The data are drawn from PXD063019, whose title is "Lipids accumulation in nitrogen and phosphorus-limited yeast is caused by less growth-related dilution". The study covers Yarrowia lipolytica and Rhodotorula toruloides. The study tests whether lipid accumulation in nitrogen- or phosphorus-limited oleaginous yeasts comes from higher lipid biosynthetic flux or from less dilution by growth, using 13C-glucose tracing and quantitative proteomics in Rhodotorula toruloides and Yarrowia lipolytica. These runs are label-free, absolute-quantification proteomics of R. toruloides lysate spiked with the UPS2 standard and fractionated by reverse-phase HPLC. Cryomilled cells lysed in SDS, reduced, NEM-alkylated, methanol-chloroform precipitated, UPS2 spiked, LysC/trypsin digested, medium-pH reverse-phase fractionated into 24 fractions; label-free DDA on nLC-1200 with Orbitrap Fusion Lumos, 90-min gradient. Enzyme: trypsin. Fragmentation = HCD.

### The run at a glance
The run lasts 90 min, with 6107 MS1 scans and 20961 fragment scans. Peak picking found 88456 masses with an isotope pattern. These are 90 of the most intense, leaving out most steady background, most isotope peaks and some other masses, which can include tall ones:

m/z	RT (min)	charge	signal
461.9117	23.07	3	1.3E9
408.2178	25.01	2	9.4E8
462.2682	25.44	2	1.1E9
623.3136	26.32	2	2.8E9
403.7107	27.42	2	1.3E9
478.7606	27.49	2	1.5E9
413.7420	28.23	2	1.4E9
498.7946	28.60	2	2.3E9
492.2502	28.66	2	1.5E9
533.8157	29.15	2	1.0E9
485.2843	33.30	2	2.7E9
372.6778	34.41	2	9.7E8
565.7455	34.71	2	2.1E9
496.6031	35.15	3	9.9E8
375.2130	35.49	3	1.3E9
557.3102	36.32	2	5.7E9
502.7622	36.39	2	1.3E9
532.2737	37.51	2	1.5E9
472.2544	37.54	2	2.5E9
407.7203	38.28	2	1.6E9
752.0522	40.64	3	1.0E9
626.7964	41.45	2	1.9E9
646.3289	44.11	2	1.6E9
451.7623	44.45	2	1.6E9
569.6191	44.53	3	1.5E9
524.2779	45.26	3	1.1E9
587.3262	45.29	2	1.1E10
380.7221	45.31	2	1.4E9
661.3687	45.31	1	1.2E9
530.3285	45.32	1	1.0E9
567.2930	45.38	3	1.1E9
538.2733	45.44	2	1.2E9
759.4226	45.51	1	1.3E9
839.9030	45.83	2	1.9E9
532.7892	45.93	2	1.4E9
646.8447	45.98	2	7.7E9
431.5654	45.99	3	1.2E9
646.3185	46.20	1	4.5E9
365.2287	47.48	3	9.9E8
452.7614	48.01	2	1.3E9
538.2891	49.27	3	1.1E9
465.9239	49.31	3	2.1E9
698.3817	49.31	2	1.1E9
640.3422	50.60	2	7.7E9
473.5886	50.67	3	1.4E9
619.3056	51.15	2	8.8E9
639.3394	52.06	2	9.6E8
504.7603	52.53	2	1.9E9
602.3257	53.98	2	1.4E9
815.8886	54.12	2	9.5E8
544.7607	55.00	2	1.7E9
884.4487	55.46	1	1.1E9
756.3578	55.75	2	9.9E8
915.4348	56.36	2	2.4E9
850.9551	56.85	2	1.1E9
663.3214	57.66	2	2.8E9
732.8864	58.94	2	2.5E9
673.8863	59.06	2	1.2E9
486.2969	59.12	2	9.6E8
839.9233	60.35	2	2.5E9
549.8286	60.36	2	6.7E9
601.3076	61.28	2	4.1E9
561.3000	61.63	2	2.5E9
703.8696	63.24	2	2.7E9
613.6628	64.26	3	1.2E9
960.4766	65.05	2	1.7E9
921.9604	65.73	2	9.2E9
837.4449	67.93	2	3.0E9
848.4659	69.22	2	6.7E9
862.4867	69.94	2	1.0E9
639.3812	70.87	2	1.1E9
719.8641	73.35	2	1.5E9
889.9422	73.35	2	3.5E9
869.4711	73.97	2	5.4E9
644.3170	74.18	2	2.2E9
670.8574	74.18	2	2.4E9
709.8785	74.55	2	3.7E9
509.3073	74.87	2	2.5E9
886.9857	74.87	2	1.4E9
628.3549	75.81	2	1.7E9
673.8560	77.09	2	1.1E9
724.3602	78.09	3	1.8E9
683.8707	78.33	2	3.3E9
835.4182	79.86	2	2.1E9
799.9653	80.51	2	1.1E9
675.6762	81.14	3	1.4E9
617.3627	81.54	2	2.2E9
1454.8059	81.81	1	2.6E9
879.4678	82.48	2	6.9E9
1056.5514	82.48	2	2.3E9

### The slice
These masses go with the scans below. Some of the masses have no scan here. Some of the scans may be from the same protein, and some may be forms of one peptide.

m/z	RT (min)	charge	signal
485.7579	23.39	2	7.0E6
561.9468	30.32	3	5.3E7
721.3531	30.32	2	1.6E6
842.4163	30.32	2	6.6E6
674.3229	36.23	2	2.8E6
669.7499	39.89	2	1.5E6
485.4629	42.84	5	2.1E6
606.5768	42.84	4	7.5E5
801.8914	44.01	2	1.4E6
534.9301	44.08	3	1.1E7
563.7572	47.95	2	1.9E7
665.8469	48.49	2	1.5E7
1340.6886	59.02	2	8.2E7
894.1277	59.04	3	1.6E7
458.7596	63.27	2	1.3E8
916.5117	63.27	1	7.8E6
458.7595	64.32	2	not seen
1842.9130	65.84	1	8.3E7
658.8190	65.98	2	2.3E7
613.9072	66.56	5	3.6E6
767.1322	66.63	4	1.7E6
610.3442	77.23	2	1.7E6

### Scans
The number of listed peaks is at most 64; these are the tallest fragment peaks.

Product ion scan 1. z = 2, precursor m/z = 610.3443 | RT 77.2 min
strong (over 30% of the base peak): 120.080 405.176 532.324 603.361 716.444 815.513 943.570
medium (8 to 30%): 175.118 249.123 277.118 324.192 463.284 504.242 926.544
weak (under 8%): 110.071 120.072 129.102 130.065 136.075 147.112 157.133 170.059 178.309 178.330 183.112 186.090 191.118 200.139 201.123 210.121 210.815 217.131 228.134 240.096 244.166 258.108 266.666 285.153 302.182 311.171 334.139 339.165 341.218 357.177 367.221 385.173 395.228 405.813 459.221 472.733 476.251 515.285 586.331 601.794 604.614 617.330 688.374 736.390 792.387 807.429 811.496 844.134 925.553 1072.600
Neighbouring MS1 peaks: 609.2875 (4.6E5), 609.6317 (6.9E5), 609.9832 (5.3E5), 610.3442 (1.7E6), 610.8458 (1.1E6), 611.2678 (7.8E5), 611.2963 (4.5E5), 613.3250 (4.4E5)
Candidates, best first:
1) FEQVLAPFIR (prob. 99%)
Ion assignments: 175.12 is y1 | 532.32 is y4 | 603.36 is y5 | 302.18 is y5++ | 716.44 is y6 | 815.51 is y7 | 943.57 is y8 | 277.12 is b2 | 405.18 is b3 | 504.24 is b4 | 617.33 is b5 | 586.33 is y5-NH3 | 926.54 is y8-NH3 | 249.12 is a2 | 476.25 is a4 | 200.14 is QV-CO internal | 228.13 is QV internal | 240.10 is EQ-H2O internal | 258.11 is EQ internal | 339.17 is EQV-H2O internal | 341.22 is QVL internal | 357.18 is EQV internal | 120.08 is imm(F)

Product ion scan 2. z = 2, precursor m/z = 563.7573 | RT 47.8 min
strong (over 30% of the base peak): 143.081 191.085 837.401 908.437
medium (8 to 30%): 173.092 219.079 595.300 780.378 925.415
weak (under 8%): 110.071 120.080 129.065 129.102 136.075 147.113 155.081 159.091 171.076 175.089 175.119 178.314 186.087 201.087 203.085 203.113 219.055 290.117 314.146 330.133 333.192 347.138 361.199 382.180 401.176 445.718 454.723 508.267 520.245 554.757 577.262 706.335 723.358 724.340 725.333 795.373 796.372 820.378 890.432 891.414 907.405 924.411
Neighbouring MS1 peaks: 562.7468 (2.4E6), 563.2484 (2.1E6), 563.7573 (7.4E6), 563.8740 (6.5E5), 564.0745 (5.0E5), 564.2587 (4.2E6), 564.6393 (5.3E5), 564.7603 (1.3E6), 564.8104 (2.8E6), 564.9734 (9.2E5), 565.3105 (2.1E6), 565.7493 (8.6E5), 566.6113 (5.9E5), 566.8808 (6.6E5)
Candidates, best first:
1) SMAGGQSFWR (prob. 99%)
Ion assignments: 175.12 is y1 | 361.20 is y2 | 508.27 is y3 | 595.30 is y4 | 723.36 is y5 | 780.38 is y6 | 837.40 is y7 | 908.44 is y8 | 454.72 is y8++ | 520.25 is y9++ | 219.08 is b2 | 290.12 is b3 | 347.14 is b4 | 706.34 is y5-NH3 | 382.18 is y6-NH3++ | 820.38 is y7-NH3 | 890.43 is y8-H2O | 891.41 is y8-NH3 | 445.72 is y8-H2O++ | 191.09 is a2 | 554.76 is precursor-H2O++ | 129.07 is AG internal | 175.09 is MA-CO internal | 186.09 is GQ internal | 203.09 is MA internal | 314.15 is AGGQ internal | 120.08 is imm(F) | 159.09 is imm(W)

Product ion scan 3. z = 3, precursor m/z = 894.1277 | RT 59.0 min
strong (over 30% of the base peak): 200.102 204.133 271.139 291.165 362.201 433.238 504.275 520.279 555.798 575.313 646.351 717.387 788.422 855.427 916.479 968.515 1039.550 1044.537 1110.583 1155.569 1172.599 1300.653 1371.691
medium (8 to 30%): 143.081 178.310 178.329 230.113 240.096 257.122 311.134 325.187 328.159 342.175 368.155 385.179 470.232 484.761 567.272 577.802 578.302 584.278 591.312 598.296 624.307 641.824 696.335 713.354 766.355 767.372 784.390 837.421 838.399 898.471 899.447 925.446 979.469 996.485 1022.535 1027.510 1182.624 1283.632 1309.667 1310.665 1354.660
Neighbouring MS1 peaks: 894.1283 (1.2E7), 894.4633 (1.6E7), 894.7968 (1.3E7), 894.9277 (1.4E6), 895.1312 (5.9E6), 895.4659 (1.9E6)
Candidates, best first:
1) AASLQNQAAIAAAQAQQQQAAAAAAASGK (prob. 99%)
Ion assignments: 204.13 is y2 | 291.17 is y3 | 362.20 is y4 | 433.24 is y5 | 504.28 is y6 | 575.31 is y7 | 646.35 is y8 | 717.39 is y9 | 788.42 is y10 | 916.48 is y11 | 1044.54 is y12 | 1172.60 is y13 | 1300.65 is y14 | 1371.69 is y15 | 143.08 is b2 | 230.11 is b3 | 713.35 is b7 | 784.39 is b8 | 855.43 is b9 | 968.52 is b10 | 1039.55 is b11 | 1110.58 is b12 | 898.47 is y11-H2O | 899.45 is y11-NH3 | 1027.51 is y12-NH3 | 1155.57 is y13-NH3 | 577.80 is y13-H2O++ | 1283.63 is y14-NH3 | 641.82 is y14-H2O++ | 1354.66 is y15-NH3 | 325.19 is b4-H2O | 837.42 is b9-H2O | 838.40 is b9-NH3 | 200.10 is QA internal | 257.12 is QQ internal | 271.14 is QAA internal | 328.16 is QAQ internal | 342.18 is AAAQ internal | 385.18 is QQQ internal | 578.30 is y13-H2O++ 13C

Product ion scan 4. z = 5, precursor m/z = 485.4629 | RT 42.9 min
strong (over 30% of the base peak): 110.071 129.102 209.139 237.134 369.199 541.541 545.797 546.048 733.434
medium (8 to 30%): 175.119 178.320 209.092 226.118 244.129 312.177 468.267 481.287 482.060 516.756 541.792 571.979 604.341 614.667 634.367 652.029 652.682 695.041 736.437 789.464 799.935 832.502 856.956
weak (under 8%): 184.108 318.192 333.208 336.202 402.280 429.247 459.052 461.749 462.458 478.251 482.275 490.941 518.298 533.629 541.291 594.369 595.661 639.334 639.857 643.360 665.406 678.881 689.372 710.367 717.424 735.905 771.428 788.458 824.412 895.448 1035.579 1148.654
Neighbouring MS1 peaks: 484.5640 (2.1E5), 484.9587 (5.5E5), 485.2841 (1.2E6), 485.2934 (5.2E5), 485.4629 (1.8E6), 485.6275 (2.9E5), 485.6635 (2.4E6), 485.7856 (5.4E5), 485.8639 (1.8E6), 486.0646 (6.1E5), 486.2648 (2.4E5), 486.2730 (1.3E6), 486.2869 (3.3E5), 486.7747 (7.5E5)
Candidates, best first:
1) DKPEERPTVLLLHANAGNVGHR (prob. 99%)
Ion assignments: 175.12 is y1 | 312.18 is y2 | 369.20 is y3 | 468.27 is y4 | 639.33 is y6 | 710.37 is y7 | 824.41 is y8 | 895.45 is y9 | 516.76 is y10++ | 652.03 is y18+++ | 695.04 is y19+++ | 462.46 is y21^5 | 244.13 is b2 | 639.86 is b11++ | 571.98 is b15+++ | 595.66 is b16+++ | 614.67 is b17+++ | 652.68 is b18+++ | 226.12 is b2-H2O | 482.06 is precursor-NH3^5 | 110.07 is imm(H)
Probable co-eluting peptide: HVVFIAQR, 2+, precursor 485.28. Ions: 237.13 is b2 | 336.20 is b3 | 634.37 is y5 | 733.43 is y6 | 832.50 is y7

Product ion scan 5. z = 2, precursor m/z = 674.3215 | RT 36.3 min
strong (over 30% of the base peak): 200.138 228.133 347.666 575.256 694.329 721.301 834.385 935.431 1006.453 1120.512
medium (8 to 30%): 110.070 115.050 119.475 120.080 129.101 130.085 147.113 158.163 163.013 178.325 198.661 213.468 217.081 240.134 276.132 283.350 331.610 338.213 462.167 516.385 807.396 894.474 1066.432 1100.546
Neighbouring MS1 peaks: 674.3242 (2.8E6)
Candidates, best first:
1) NLNATLEDTDGGK (prob. 99%)
Ion assignments: 147.11 is y1 | 721.30 is y7 | 834.39 is y8 | 935.43 is y9 | 1120.51 is y11 | 228.13 is b2 | 129.10 is y1-H2O | 130.09 is y1-NH3 | 200.14 is a2 | 115.05 is GG internal | 217.08 is DT internal

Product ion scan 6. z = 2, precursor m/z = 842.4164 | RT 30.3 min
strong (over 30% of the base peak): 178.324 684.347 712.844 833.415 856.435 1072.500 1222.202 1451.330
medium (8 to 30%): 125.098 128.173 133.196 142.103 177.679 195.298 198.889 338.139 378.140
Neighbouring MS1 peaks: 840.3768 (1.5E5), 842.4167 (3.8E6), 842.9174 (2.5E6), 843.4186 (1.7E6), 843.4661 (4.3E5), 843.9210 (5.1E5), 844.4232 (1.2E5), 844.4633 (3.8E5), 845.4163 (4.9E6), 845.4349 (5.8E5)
Candidates, best first:
1) ELQQLTDTAGASGHQK (prob. 60%)
2) none of these (prob. 40%)
Ion assignments: 684.35 is y7 | 856.44 is y9 | 1072.50 is y11 | 712.84 is y14-NH3++ | 833.42 is precursor-H2O++

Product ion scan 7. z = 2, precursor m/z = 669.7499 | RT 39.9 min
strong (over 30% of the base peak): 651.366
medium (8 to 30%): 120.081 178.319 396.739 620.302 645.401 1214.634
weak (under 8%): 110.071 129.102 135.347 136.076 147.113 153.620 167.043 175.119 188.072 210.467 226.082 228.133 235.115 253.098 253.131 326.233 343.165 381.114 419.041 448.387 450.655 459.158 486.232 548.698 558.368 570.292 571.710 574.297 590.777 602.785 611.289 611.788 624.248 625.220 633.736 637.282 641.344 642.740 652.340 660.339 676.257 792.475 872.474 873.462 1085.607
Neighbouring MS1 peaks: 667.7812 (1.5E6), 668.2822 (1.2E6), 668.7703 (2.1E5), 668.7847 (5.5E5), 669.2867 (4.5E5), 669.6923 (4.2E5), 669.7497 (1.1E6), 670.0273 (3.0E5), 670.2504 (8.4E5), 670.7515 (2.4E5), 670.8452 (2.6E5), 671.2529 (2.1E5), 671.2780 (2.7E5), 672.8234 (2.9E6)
Candidates, best first: unknown

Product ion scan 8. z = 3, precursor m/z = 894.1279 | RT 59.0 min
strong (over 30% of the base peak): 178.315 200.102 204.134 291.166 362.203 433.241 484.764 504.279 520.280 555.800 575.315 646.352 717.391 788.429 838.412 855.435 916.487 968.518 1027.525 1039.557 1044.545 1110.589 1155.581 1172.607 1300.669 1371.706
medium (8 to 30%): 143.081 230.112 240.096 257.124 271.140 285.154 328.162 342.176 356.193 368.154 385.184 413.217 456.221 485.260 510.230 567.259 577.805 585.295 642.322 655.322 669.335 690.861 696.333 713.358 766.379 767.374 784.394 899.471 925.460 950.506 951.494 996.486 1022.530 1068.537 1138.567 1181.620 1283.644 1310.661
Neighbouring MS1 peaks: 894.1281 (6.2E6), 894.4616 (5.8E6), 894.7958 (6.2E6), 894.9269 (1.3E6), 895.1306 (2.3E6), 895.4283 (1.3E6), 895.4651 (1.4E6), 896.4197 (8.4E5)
Same precursor as scan 3 and at about the same time. Recurring here: that scan's y8, y9, y10, y11, y12, y13, y14 and y15.
Candidates, best first:
1) AASLQNQAAIAAAQAQQQQAAAAAAASGK (prob. 99%)
Ion assignments: 204.13 is y2 | 291.17 is y3 | 362.20 is y4 | 433.24 is y5 | 504.28 is y6 | 575.32 is y7 | 646.35 is y8 | 717.39 is y9 | 788.43 is y10 | 916.49 is y11 | 1044.55 is y12 | 1172.61 is y13 | 1300.67 is y14 | 1371.71 is y15 | 143.08 is b2 | 230.11 is b3 | 585.30 is b6 | 713.36 is b7 | 784.39 is b8 | 855.44 is b9 | 968.52 is b10 | 1039.56 is b11 | 1110.59 is b12 | 1181.62 is b13 | 899.47 is y11-NH3 | 1027.53 is y12-NH3 | 1155.58 is y13-NH3 | 577.81 is y13-H2O++ | 1283.64 is y14-NH3 | 642.32 is y14-NH3++ | 696.33 is b7-NH3 | 766.38 is b8-H2O | 767.37 is b8-NH3 | 838.41 is b9-NH3 | 950.51 is b10-H2O | 951.49 is b10-NH3 | 1022.53 is b11-NH3 | 200.10 is QA internal | 257.12 is QQ internal | 271.14 is QAA internal | 285.15 is AAAA internal | 328.16 is QAQ internal | 342.18 is AAAQ internal | 356.19 is LQN internal | 385.18 is QQQ internal | 456.22 is QAQQ internal

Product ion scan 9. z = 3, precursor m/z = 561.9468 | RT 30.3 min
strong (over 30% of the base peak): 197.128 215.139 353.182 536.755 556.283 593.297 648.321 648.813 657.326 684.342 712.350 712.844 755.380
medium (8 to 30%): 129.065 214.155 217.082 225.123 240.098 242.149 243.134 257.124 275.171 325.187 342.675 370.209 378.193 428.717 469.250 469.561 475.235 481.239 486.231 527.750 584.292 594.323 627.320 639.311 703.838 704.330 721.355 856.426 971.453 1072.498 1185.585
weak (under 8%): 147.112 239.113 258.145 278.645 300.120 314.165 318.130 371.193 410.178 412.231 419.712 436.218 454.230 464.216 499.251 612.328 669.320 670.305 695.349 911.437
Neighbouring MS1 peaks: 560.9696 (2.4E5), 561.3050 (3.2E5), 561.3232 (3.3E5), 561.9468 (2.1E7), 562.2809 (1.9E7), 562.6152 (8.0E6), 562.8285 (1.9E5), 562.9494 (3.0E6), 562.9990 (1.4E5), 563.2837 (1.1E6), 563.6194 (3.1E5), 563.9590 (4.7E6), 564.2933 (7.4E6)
Candidates, best first:
1) ELQQLTDTAGASGHQK (prob. 99%)
Ion assignments: 147.11 is y1 | 275.17 is y2 | 412.23 is y3 | 469.25 is y4 | 556.28 is y5 | 278.65 is y5++ | 627.32 is y6 | 314.17 is y6++ | 684.34 is y7 | 342.68 is y7++ | 755.38 is y8 | 378.19 is y8++ | 856.43 is y9 | 428.72 is y9++ | 971.45 is y10 | 486.23 is y10++ | 1072.50 is y11 | 536.76 is y11++ | 1185.59 is y12 | 593.30 is y12++ | 657.33 is y13++ | 721.36 is y14++ | 243.13 is b2 | 371.19 is b3 | 499.25 is b4 | 258.15 is y2-NH3 | 419.71 is y9-H2O++ | 527.75 is y11-H2O++ | 584.29 is y12-H2O++ | 648.32 is y13-H2O++ | 648.81 is y13-NH3++ | 712.35 is y14-H2O++ | 712.84 is y14-NH3++ | 225.12 is b2-H2O | 353.18 is b3-H2O | 481.24 is b4-H2O | 594.32 is b5-H2O | 215.14 is a2 | 129.07 is AG internal | 214.16 is LQ-CO internal | 217.08 is TD internal | 242.15 is LQ internal | 257.12 is QQ internal | 300.12 is TDT-H2O internal | 318.13 is TDT internal | 370.21 is LQQ internal | 410.18 is SGHQ internal

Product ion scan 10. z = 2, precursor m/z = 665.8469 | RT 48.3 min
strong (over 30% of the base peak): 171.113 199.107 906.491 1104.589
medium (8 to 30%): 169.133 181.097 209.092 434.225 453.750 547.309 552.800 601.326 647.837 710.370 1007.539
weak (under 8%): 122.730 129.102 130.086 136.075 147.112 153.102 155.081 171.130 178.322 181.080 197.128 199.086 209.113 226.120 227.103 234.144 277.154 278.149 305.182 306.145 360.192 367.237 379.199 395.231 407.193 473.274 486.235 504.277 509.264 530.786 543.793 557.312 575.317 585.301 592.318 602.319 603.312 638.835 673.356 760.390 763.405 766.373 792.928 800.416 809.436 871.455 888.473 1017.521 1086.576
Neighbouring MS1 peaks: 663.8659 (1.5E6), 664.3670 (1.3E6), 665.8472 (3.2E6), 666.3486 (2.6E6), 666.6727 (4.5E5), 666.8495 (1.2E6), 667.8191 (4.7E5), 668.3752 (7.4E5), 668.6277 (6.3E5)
Candidates, best first:
1) EPPTPVYLEASK (prob. 99%)
Ion assignments: 147.11 is y1 | 234.14 is y2 | 305.18 is y3 | 434.23 is y4 | 547.31 is y5 | 710.37 is y6 | 809.44 is y7 | 906.49 is y8 | 453.75 is y8++ | 1007.54 is y9 | 504.28 is y9++ | 1104.59 is y10 | 552.80 is y10++ | 601.33 is y11++ | 227.10 is b2 | 129.10 is y1-H2O | 130.09 is y1-NH3 | 1086.58 is y10-H2O | 543.79 is y10-H2O++ | 592.32 is y11-H2O++ | 209.09 is b2-H2O | 306.15 is b3-H2O | 407.19 is b4-H2O | 603.31 is b6-H2O | 766.37 is b7-H2O | 199.11 is a2 | 169.13 is PV-CO internal | 197.13 is PV internal | 277.15 is YL internal | 360.19 is PVY internal | 395.23 is PTPV internal | 473.27 is PVYL internal | 602.32 is PVYLE internal | 673.36 is PVYLEA internal | 136.08 is imm(Y)

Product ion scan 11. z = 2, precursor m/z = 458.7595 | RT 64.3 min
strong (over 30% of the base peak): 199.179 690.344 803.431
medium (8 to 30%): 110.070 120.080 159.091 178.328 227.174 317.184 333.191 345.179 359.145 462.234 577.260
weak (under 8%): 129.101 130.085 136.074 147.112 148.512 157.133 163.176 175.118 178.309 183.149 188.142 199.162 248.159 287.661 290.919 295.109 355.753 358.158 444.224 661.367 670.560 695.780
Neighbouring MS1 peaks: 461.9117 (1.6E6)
Candidates, best first:
1) LLIDEWK (prob. 99%)
Ion assignments: 147.11 is y1 | 333.19 is y2 | 462.23 is y3 | 577.26 is y4 | 690.34 is y5 | 803.43 is y6 | 227.17 is b2 | 129.10 is y1-H2O | 130.09 is y1-NH3 | 444.22 is y3-H2O | 199.18 is a2 | 358.16 is IDE internal | 159.09 is imm(W)

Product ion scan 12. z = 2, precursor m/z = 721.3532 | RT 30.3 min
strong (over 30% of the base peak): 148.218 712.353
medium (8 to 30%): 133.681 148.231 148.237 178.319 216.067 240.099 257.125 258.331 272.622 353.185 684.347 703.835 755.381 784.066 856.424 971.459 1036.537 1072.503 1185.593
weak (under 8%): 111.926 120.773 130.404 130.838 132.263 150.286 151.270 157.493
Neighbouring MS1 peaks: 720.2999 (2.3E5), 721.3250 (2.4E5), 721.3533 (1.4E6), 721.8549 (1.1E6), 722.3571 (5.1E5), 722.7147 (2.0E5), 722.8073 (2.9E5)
Against scan 9, the neutral mass is about 242.13 Da lighter. The two peak together, so the shorter may have broken off the longer in the ion source. Shared peaks include scan 9's y7, y8, y9, y10, y11 and y12. Shifted by that mass: scan 9's b4 to 257.13 (b2 here).
Candidates, best first:
1) QQLTDTAGASGHQK (prob. 90%)
Ion assignments: 684.35 is y7 | 755.38 is y8 | 856.42 is y9 | 971.46 is y10 | 1072.50 is y11 | 1185.59 is y12 | 257.13 is b2 | 240.10 is b2-NH3 | 353.19 is b3-NH3 | 712.35 is precursor-H2O++

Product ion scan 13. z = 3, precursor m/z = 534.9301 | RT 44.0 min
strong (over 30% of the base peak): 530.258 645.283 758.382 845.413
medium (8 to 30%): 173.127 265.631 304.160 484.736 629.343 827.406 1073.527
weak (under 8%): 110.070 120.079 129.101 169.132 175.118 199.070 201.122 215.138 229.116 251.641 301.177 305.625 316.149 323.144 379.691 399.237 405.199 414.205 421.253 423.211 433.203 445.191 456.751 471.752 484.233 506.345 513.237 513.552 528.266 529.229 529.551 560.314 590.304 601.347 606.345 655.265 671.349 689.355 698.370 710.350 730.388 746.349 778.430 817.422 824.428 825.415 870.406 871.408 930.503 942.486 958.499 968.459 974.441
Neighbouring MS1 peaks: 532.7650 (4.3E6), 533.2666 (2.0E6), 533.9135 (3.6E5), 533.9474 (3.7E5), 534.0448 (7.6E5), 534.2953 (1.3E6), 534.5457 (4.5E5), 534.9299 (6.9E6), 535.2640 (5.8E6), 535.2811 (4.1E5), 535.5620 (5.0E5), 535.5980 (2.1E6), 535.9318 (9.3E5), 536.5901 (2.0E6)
Candidates, best first:
1) IREMVESIDPEER (prob. 99%)
Ion assignments: 175.12 is y1 | 304.16 is y2 | 433.20 is y3 | 530.26 is y4 | 265.63 is y4++ | 645.28 is y5 | 323.14 is y5++ | 974.44 is y8 | 399.24 is b3 | 629.34 is b5 | 758.38 is b6 | 379.69 is b6++ | 845.41 is b7 | 423.21 is b7++ | 958.50 is b8 | 1073.53 is b9 | 827.41 is b7-H2O | 414.21 is b7-H2O++ | 528.27 is b9-H2O++ | 601.35 is a5 | 730.39 is a6 | 817.42 is a7 | 930.50 is a8 | 173.13 is SI-CO internal | 201.12 is SI internal | 229.12 is VE internal | 316.15 is VES internal | 445.19 is ESID internal

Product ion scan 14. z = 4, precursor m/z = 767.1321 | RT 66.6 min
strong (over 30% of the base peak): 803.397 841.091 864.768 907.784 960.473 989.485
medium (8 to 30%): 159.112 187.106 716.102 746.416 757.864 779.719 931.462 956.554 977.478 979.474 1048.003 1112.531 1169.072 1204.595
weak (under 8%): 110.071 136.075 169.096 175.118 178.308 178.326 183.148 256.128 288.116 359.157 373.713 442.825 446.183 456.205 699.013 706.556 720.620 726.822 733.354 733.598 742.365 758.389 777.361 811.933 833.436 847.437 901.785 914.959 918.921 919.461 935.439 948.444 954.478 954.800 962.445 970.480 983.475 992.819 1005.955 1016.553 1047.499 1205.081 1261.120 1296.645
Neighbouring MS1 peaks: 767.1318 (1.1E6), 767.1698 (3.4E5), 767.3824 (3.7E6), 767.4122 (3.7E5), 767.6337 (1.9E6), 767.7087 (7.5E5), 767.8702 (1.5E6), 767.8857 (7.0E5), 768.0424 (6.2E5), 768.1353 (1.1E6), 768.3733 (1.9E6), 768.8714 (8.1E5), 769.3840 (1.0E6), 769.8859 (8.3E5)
Candidates, best first:
1) VSSAEAIALEHEYSAHNYHPLPVVFER (prob. 99%)
Ion assignments: 175.12 is y1 | 746.42 is y6 | 373.71 is y6++ | 956.55 is y8 | 833.44 is y14++ | 914.96 is y15++ | 979.47 is y16++ | 1048.00 is y17++ | 699.01 is y17+++ | 1112.53 is y18++ | 1169.07 is y19++ | 779.72 is y19+++ | 1204.60 is y20++ | 803.40 is y20+++ | 1261.12 is y21++ | 841.09 is y21+++ | 1296.65 is y22++ | 864.77 is y22+++ | 907.78 is y23+++ | 931.46 is y24+++ | 960.47 is y25+++ | 989.49 is y26+++ | 742.37 is y26++++ | 187.11 is b2 | 970.48 is y16-H2O++ | 169.10 is b2-H2O | 256.13 is b3-H2O | 456.21 is b5-H2O | 159.11 is a2 | 359.16 is SAEA internal | 110.07 is imm(H) | 136.08 is imm(Y)

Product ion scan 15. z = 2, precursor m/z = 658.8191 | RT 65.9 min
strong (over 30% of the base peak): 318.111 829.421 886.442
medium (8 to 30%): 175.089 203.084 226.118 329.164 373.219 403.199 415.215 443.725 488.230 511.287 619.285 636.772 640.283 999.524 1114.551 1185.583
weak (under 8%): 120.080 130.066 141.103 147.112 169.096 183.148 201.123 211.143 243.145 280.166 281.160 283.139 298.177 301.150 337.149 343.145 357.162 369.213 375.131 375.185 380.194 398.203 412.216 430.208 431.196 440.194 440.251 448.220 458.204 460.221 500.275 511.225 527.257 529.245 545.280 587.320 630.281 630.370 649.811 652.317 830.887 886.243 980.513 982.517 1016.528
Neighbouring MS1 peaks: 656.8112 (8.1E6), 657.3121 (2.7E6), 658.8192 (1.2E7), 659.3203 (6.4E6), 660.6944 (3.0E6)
Candidates, best first:
1) MADLGPLMDPTR (prob. 99%)
Ion assignments: 373.22 is y3 | 619.29 is y5 | 829.42 is y7 | 415.22 is y7++ | 886.44 is y8 | 443.73 is y8++ | 999.52 is y9 | 1114.55 is y10 | 1185.58 is y11 | 203.08 is b2 | 318.11 is b3 | 431.20 is b4 | 175.09 is a2 | 403.20 is a4 | 649.81 is precursor-H2O++ | 183.15 is PL-CO internal | 211.14 is PL internal

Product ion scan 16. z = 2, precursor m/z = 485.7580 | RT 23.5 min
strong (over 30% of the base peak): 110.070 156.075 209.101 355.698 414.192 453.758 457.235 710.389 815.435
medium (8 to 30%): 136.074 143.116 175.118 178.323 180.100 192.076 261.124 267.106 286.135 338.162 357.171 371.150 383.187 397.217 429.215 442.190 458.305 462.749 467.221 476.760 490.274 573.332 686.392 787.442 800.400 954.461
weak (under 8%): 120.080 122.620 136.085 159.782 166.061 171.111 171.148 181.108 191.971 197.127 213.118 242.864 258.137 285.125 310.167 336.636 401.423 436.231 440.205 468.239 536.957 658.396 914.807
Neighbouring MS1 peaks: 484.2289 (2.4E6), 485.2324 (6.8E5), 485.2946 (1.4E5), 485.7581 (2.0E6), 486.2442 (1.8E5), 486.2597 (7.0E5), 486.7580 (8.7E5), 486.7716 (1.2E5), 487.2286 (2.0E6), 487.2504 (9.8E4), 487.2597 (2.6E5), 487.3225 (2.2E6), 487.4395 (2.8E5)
Candidates, best first: no reliable match

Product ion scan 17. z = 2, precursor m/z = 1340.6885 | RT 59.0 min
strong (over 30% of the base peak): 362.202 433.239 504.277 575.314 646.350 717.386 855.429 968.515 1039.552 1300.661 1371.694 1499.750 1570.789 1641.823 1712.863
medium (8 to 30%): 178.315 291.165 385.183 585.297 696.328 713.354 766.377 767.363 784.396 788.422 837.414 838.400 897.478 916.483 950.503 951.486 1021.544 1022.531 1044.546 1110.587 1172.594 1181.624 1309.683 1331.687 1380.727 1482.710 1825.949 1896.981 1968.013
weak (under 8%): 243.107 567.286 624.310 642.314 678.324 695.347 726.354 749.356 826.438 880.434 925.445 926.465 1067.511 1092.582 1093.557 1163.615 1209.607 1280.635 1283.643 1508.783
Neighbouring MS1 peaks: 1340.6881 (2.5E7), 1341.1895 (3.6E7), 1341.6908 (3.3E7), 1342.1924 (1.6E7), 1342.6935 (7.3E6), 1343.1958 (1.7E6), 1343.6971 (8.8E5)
Same neutral mass as scan 8, in a different charge state and at about the same time. Recurring here: scan 8's y8, y9, y10, y11, y12, y13, y14 and y15.
Candidates, best first:
1) AASLQNQAAIAAAQAQQQQAAAAAAASGK (prob. 99%)
Ion assignments: 291.17 is y3 | 362.20 is y4 | 433.24 is y5 | 504.28 is y6 | 575.31 is y7 | 646.35 is y8 | 717.39 is y9 | 788.42 is y10 | 916.48 is y11 | 1044.55 is y12 | 1172.59 is y13 | 1300.66 is y14 | 1371.69 is y15 | 1499.75 is y16 | 1570.79 is y17 | 1641.82 is y18 | 1712.86 is y19 | 1825.95 is y20 | 1896.98 is y21 | 1968.01 is y22 | 585.30 is b6 | 713.35 is b7 | 784.40 is b8 | 855.43 is b9 | 968.52 is b10 | 1039.55 is b11 | 1110.59 is b12 | 1181.62 is b13 | 1309.68 is b14 | 1380.73 is b15 | 1508.78 is b16 | 642.31 is y14-NH3++ | 567.29 is b6-H2O | 695.35 is b7-H2O | 696.33 is b7-NH3 | 766.38 is b8-H2O | 767.36 is b8-NH3 | 837.41 is b9-H2O | 838.40 is b9-NH3 | 950.50 is b10-H2O | 951.49 is b10-NH3 | 1021.54 is b11-H2O | 1022.53 is b11-NH3 | 1092.58 is b12-H2O | 1093.56 is b12-NH3 | 1163.62 is b13-H2O | 1331.69 is precursor-H2O++ | 243.11 is QN internal | 385.18 is QQQ internal

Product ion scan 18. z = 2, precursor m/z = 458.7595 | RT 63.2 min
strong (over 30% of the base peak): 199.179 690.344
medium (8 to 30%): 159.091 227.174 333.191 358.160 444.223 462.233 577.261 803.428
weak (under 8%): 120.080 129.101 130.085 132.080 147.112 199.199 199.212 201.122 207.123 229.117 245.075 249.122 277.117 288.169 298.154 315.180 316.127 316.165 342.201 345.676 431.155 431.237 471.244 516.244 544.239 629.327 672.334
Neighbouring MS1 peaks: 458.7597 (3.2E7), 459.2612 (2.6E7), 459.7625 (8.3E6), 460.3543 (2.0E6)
The same precursor as scan 11. The peaks in common include that scan's b2, y1, y2, y3, y4, y5 and y6.
Candidates, best first:
1) LLIDEWK (prob. 99%)
Ion assignments: 147.11 is y1 | 333.19 is y2 | 462.23 is y3 | 577.26 is y4 | 690.34 is y5 | 345.68 is y5++ | 803.43 is y6 | 227.17 is b2 | 129.10 is y1-H2O | 130.09 is y1-NH3 | 315.18 is y2-H2O | 316.17 is y2-NH3 | 444.22 is y3-H2O | 672.33 is y5-H2O | 199.18 is a2 | 201.12 is ID-CO internal | 229.12 is ID internal | 245.08 is DE internal | 316.13 is EW internal | 342.20 is LID internal | 358.16 is IDE internal | 431.16 is DEW internal | 471.24 is LIDE internal | 544.24 is IDEW internal | 159.09 is imm(W)

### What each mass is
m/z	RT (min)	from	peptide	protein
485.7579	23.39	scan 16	unknown	-
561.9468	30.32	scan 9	ELQQLTDTAGASGHQK	RHTO0S07e08042g1_1 (A0A061B616)
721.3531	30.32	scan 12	QQLTDTAGASGHQK	RHTO0S07e08042g1_1 (A0A061B616)
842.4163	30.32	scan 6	ELQQLTDTAGASGHQK (uncertain)	RHTO0S07e08042g1_1 (A0A061B616), if the peptide is right
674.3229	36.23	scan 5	NLNATLEDTDGGK	BY PROTMAP: gi|472587509|gb|EMS25005.1| cohesin complex subunit SA-1/2 [Rhodosporidium toruloides NP11] gi|647398558|emb|CDR42575.1| RHTO0S07e01508g1_1 [Rhodosporidium toruloides] (A0A0K3CDJ1)
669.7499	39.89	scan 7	unknown	-
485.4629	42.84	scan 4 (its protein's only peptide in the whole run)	DKPEERPTVLLLHANAGNVGHR	AB hydrolase-1 domain-containing protein (A0A0K3CNH1) (rests on one peptide)
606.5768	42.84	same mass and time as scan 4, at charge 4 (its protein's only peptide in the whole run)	DKPEERPTVLLLHANAGNVGHR	AB hydrolase-1 domain-containing protein (A0A0K3CNH1) (rests on one peptide)
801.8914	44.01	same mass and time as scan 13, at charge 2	IREMVESIDPEER	TBP-associated factor 12 (A0A0K3CNB7)
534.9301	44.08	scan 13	IREMVESIDPEER	TBP-associated factor 12 (A0A0K3CNB7)
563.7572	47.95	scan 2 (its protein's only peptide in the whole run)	SMAGGQSFWR	RHTO0S07e07294g1_1 (A0A061B822) (rests on one peptide)
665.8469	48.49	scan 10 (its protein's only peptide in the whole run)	EPPTPVYLEASK	Acyl-CoA N-acyltransferase (A0A0K3CH26) (rests on one peptide)
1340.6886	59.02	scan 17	AASLQNQAAIAAAQAQQQQAAAAAAASGK	TBP-associated factor 12 (A0A0K3CNB7)
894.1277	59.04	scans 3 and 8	AASLQNQAAIAAAQAQQQQAAAAAAASGK	TBP-associated factor 12 (A0A0K3CNB7)
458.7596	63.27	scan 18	LLIDEWK	RHTO0S07e08042g1_1 (A0A061B616)
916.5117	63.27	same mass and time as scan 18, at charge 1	LLIDEWK	RHTO0S07e08042g1_1 (A0A061B616)
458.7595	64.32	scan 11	LLIDEWK	RHTO0S07e08042g1_1 (A0A061B616)
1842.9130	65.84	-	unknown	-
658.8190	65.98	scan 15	MADLGPLMDPTR	Ubiquitin-like modifier-activating enzyme ATG7 (A0A0K3CW82)
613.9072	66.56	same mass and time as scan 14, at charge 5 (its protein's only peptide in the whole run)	VSSAEAIALEHEYSAHNYHPLPVVFER	ornithine aminotransferase (A0A0K3CFI5) (rests on one peptide)
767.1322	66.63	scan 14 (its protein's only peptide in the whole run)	VSSAEAIALEHEYSAHNYHPLPVVFER	ornithine aminotransferase (A0A0K3CFI5) (rests on one peptide)
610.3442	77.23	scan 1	FEQVLAPFIR	BY PROTMAP: gi|472587509|gb|EMS25005.1| cohesin complex subunit SA-1/2 [Rhodosporidium toruloides NP11] gi|647398558|emb|CDR42575.1| RHTO0S07e01508g1_1 [Rhodosporidium toruloides] (A0A0K3CDJ1)

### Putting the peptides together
- Scans 1 and 5: 2 peptides of BY PROTMAP: gi|472587509|gb|EMS25005.1| cohesin complex subunit SA-1/2 [Rhodosporidium toruloides NP11] gi|647398558|emb|CDR42575.1| RHTO0S07e01508g1_1 [Rhodosporidium toruloides] (FGENESH: predicted gene_7.15, A0A0K3CDJ1). These scans cover residues 883-895 and 1128-1137 of its 1530 residues.
- Scans 3, 8, 13 and 17: 2 peptides of TBP-associated factor 12 (FGENESH: predicted gene_11.317, A0A0K3CNB7). These scans cover residues 383-411 and 563-575 of its 664 residues.
- Scans 9, 11, 12 and 18: 3 peptides of RHTO0S07e08042g1_1 (RHTO0S_07e08042g, A0A061B616). These scans cover residues 182-197 and 234-240 of its 440 residues. Scan 6 may belong here too.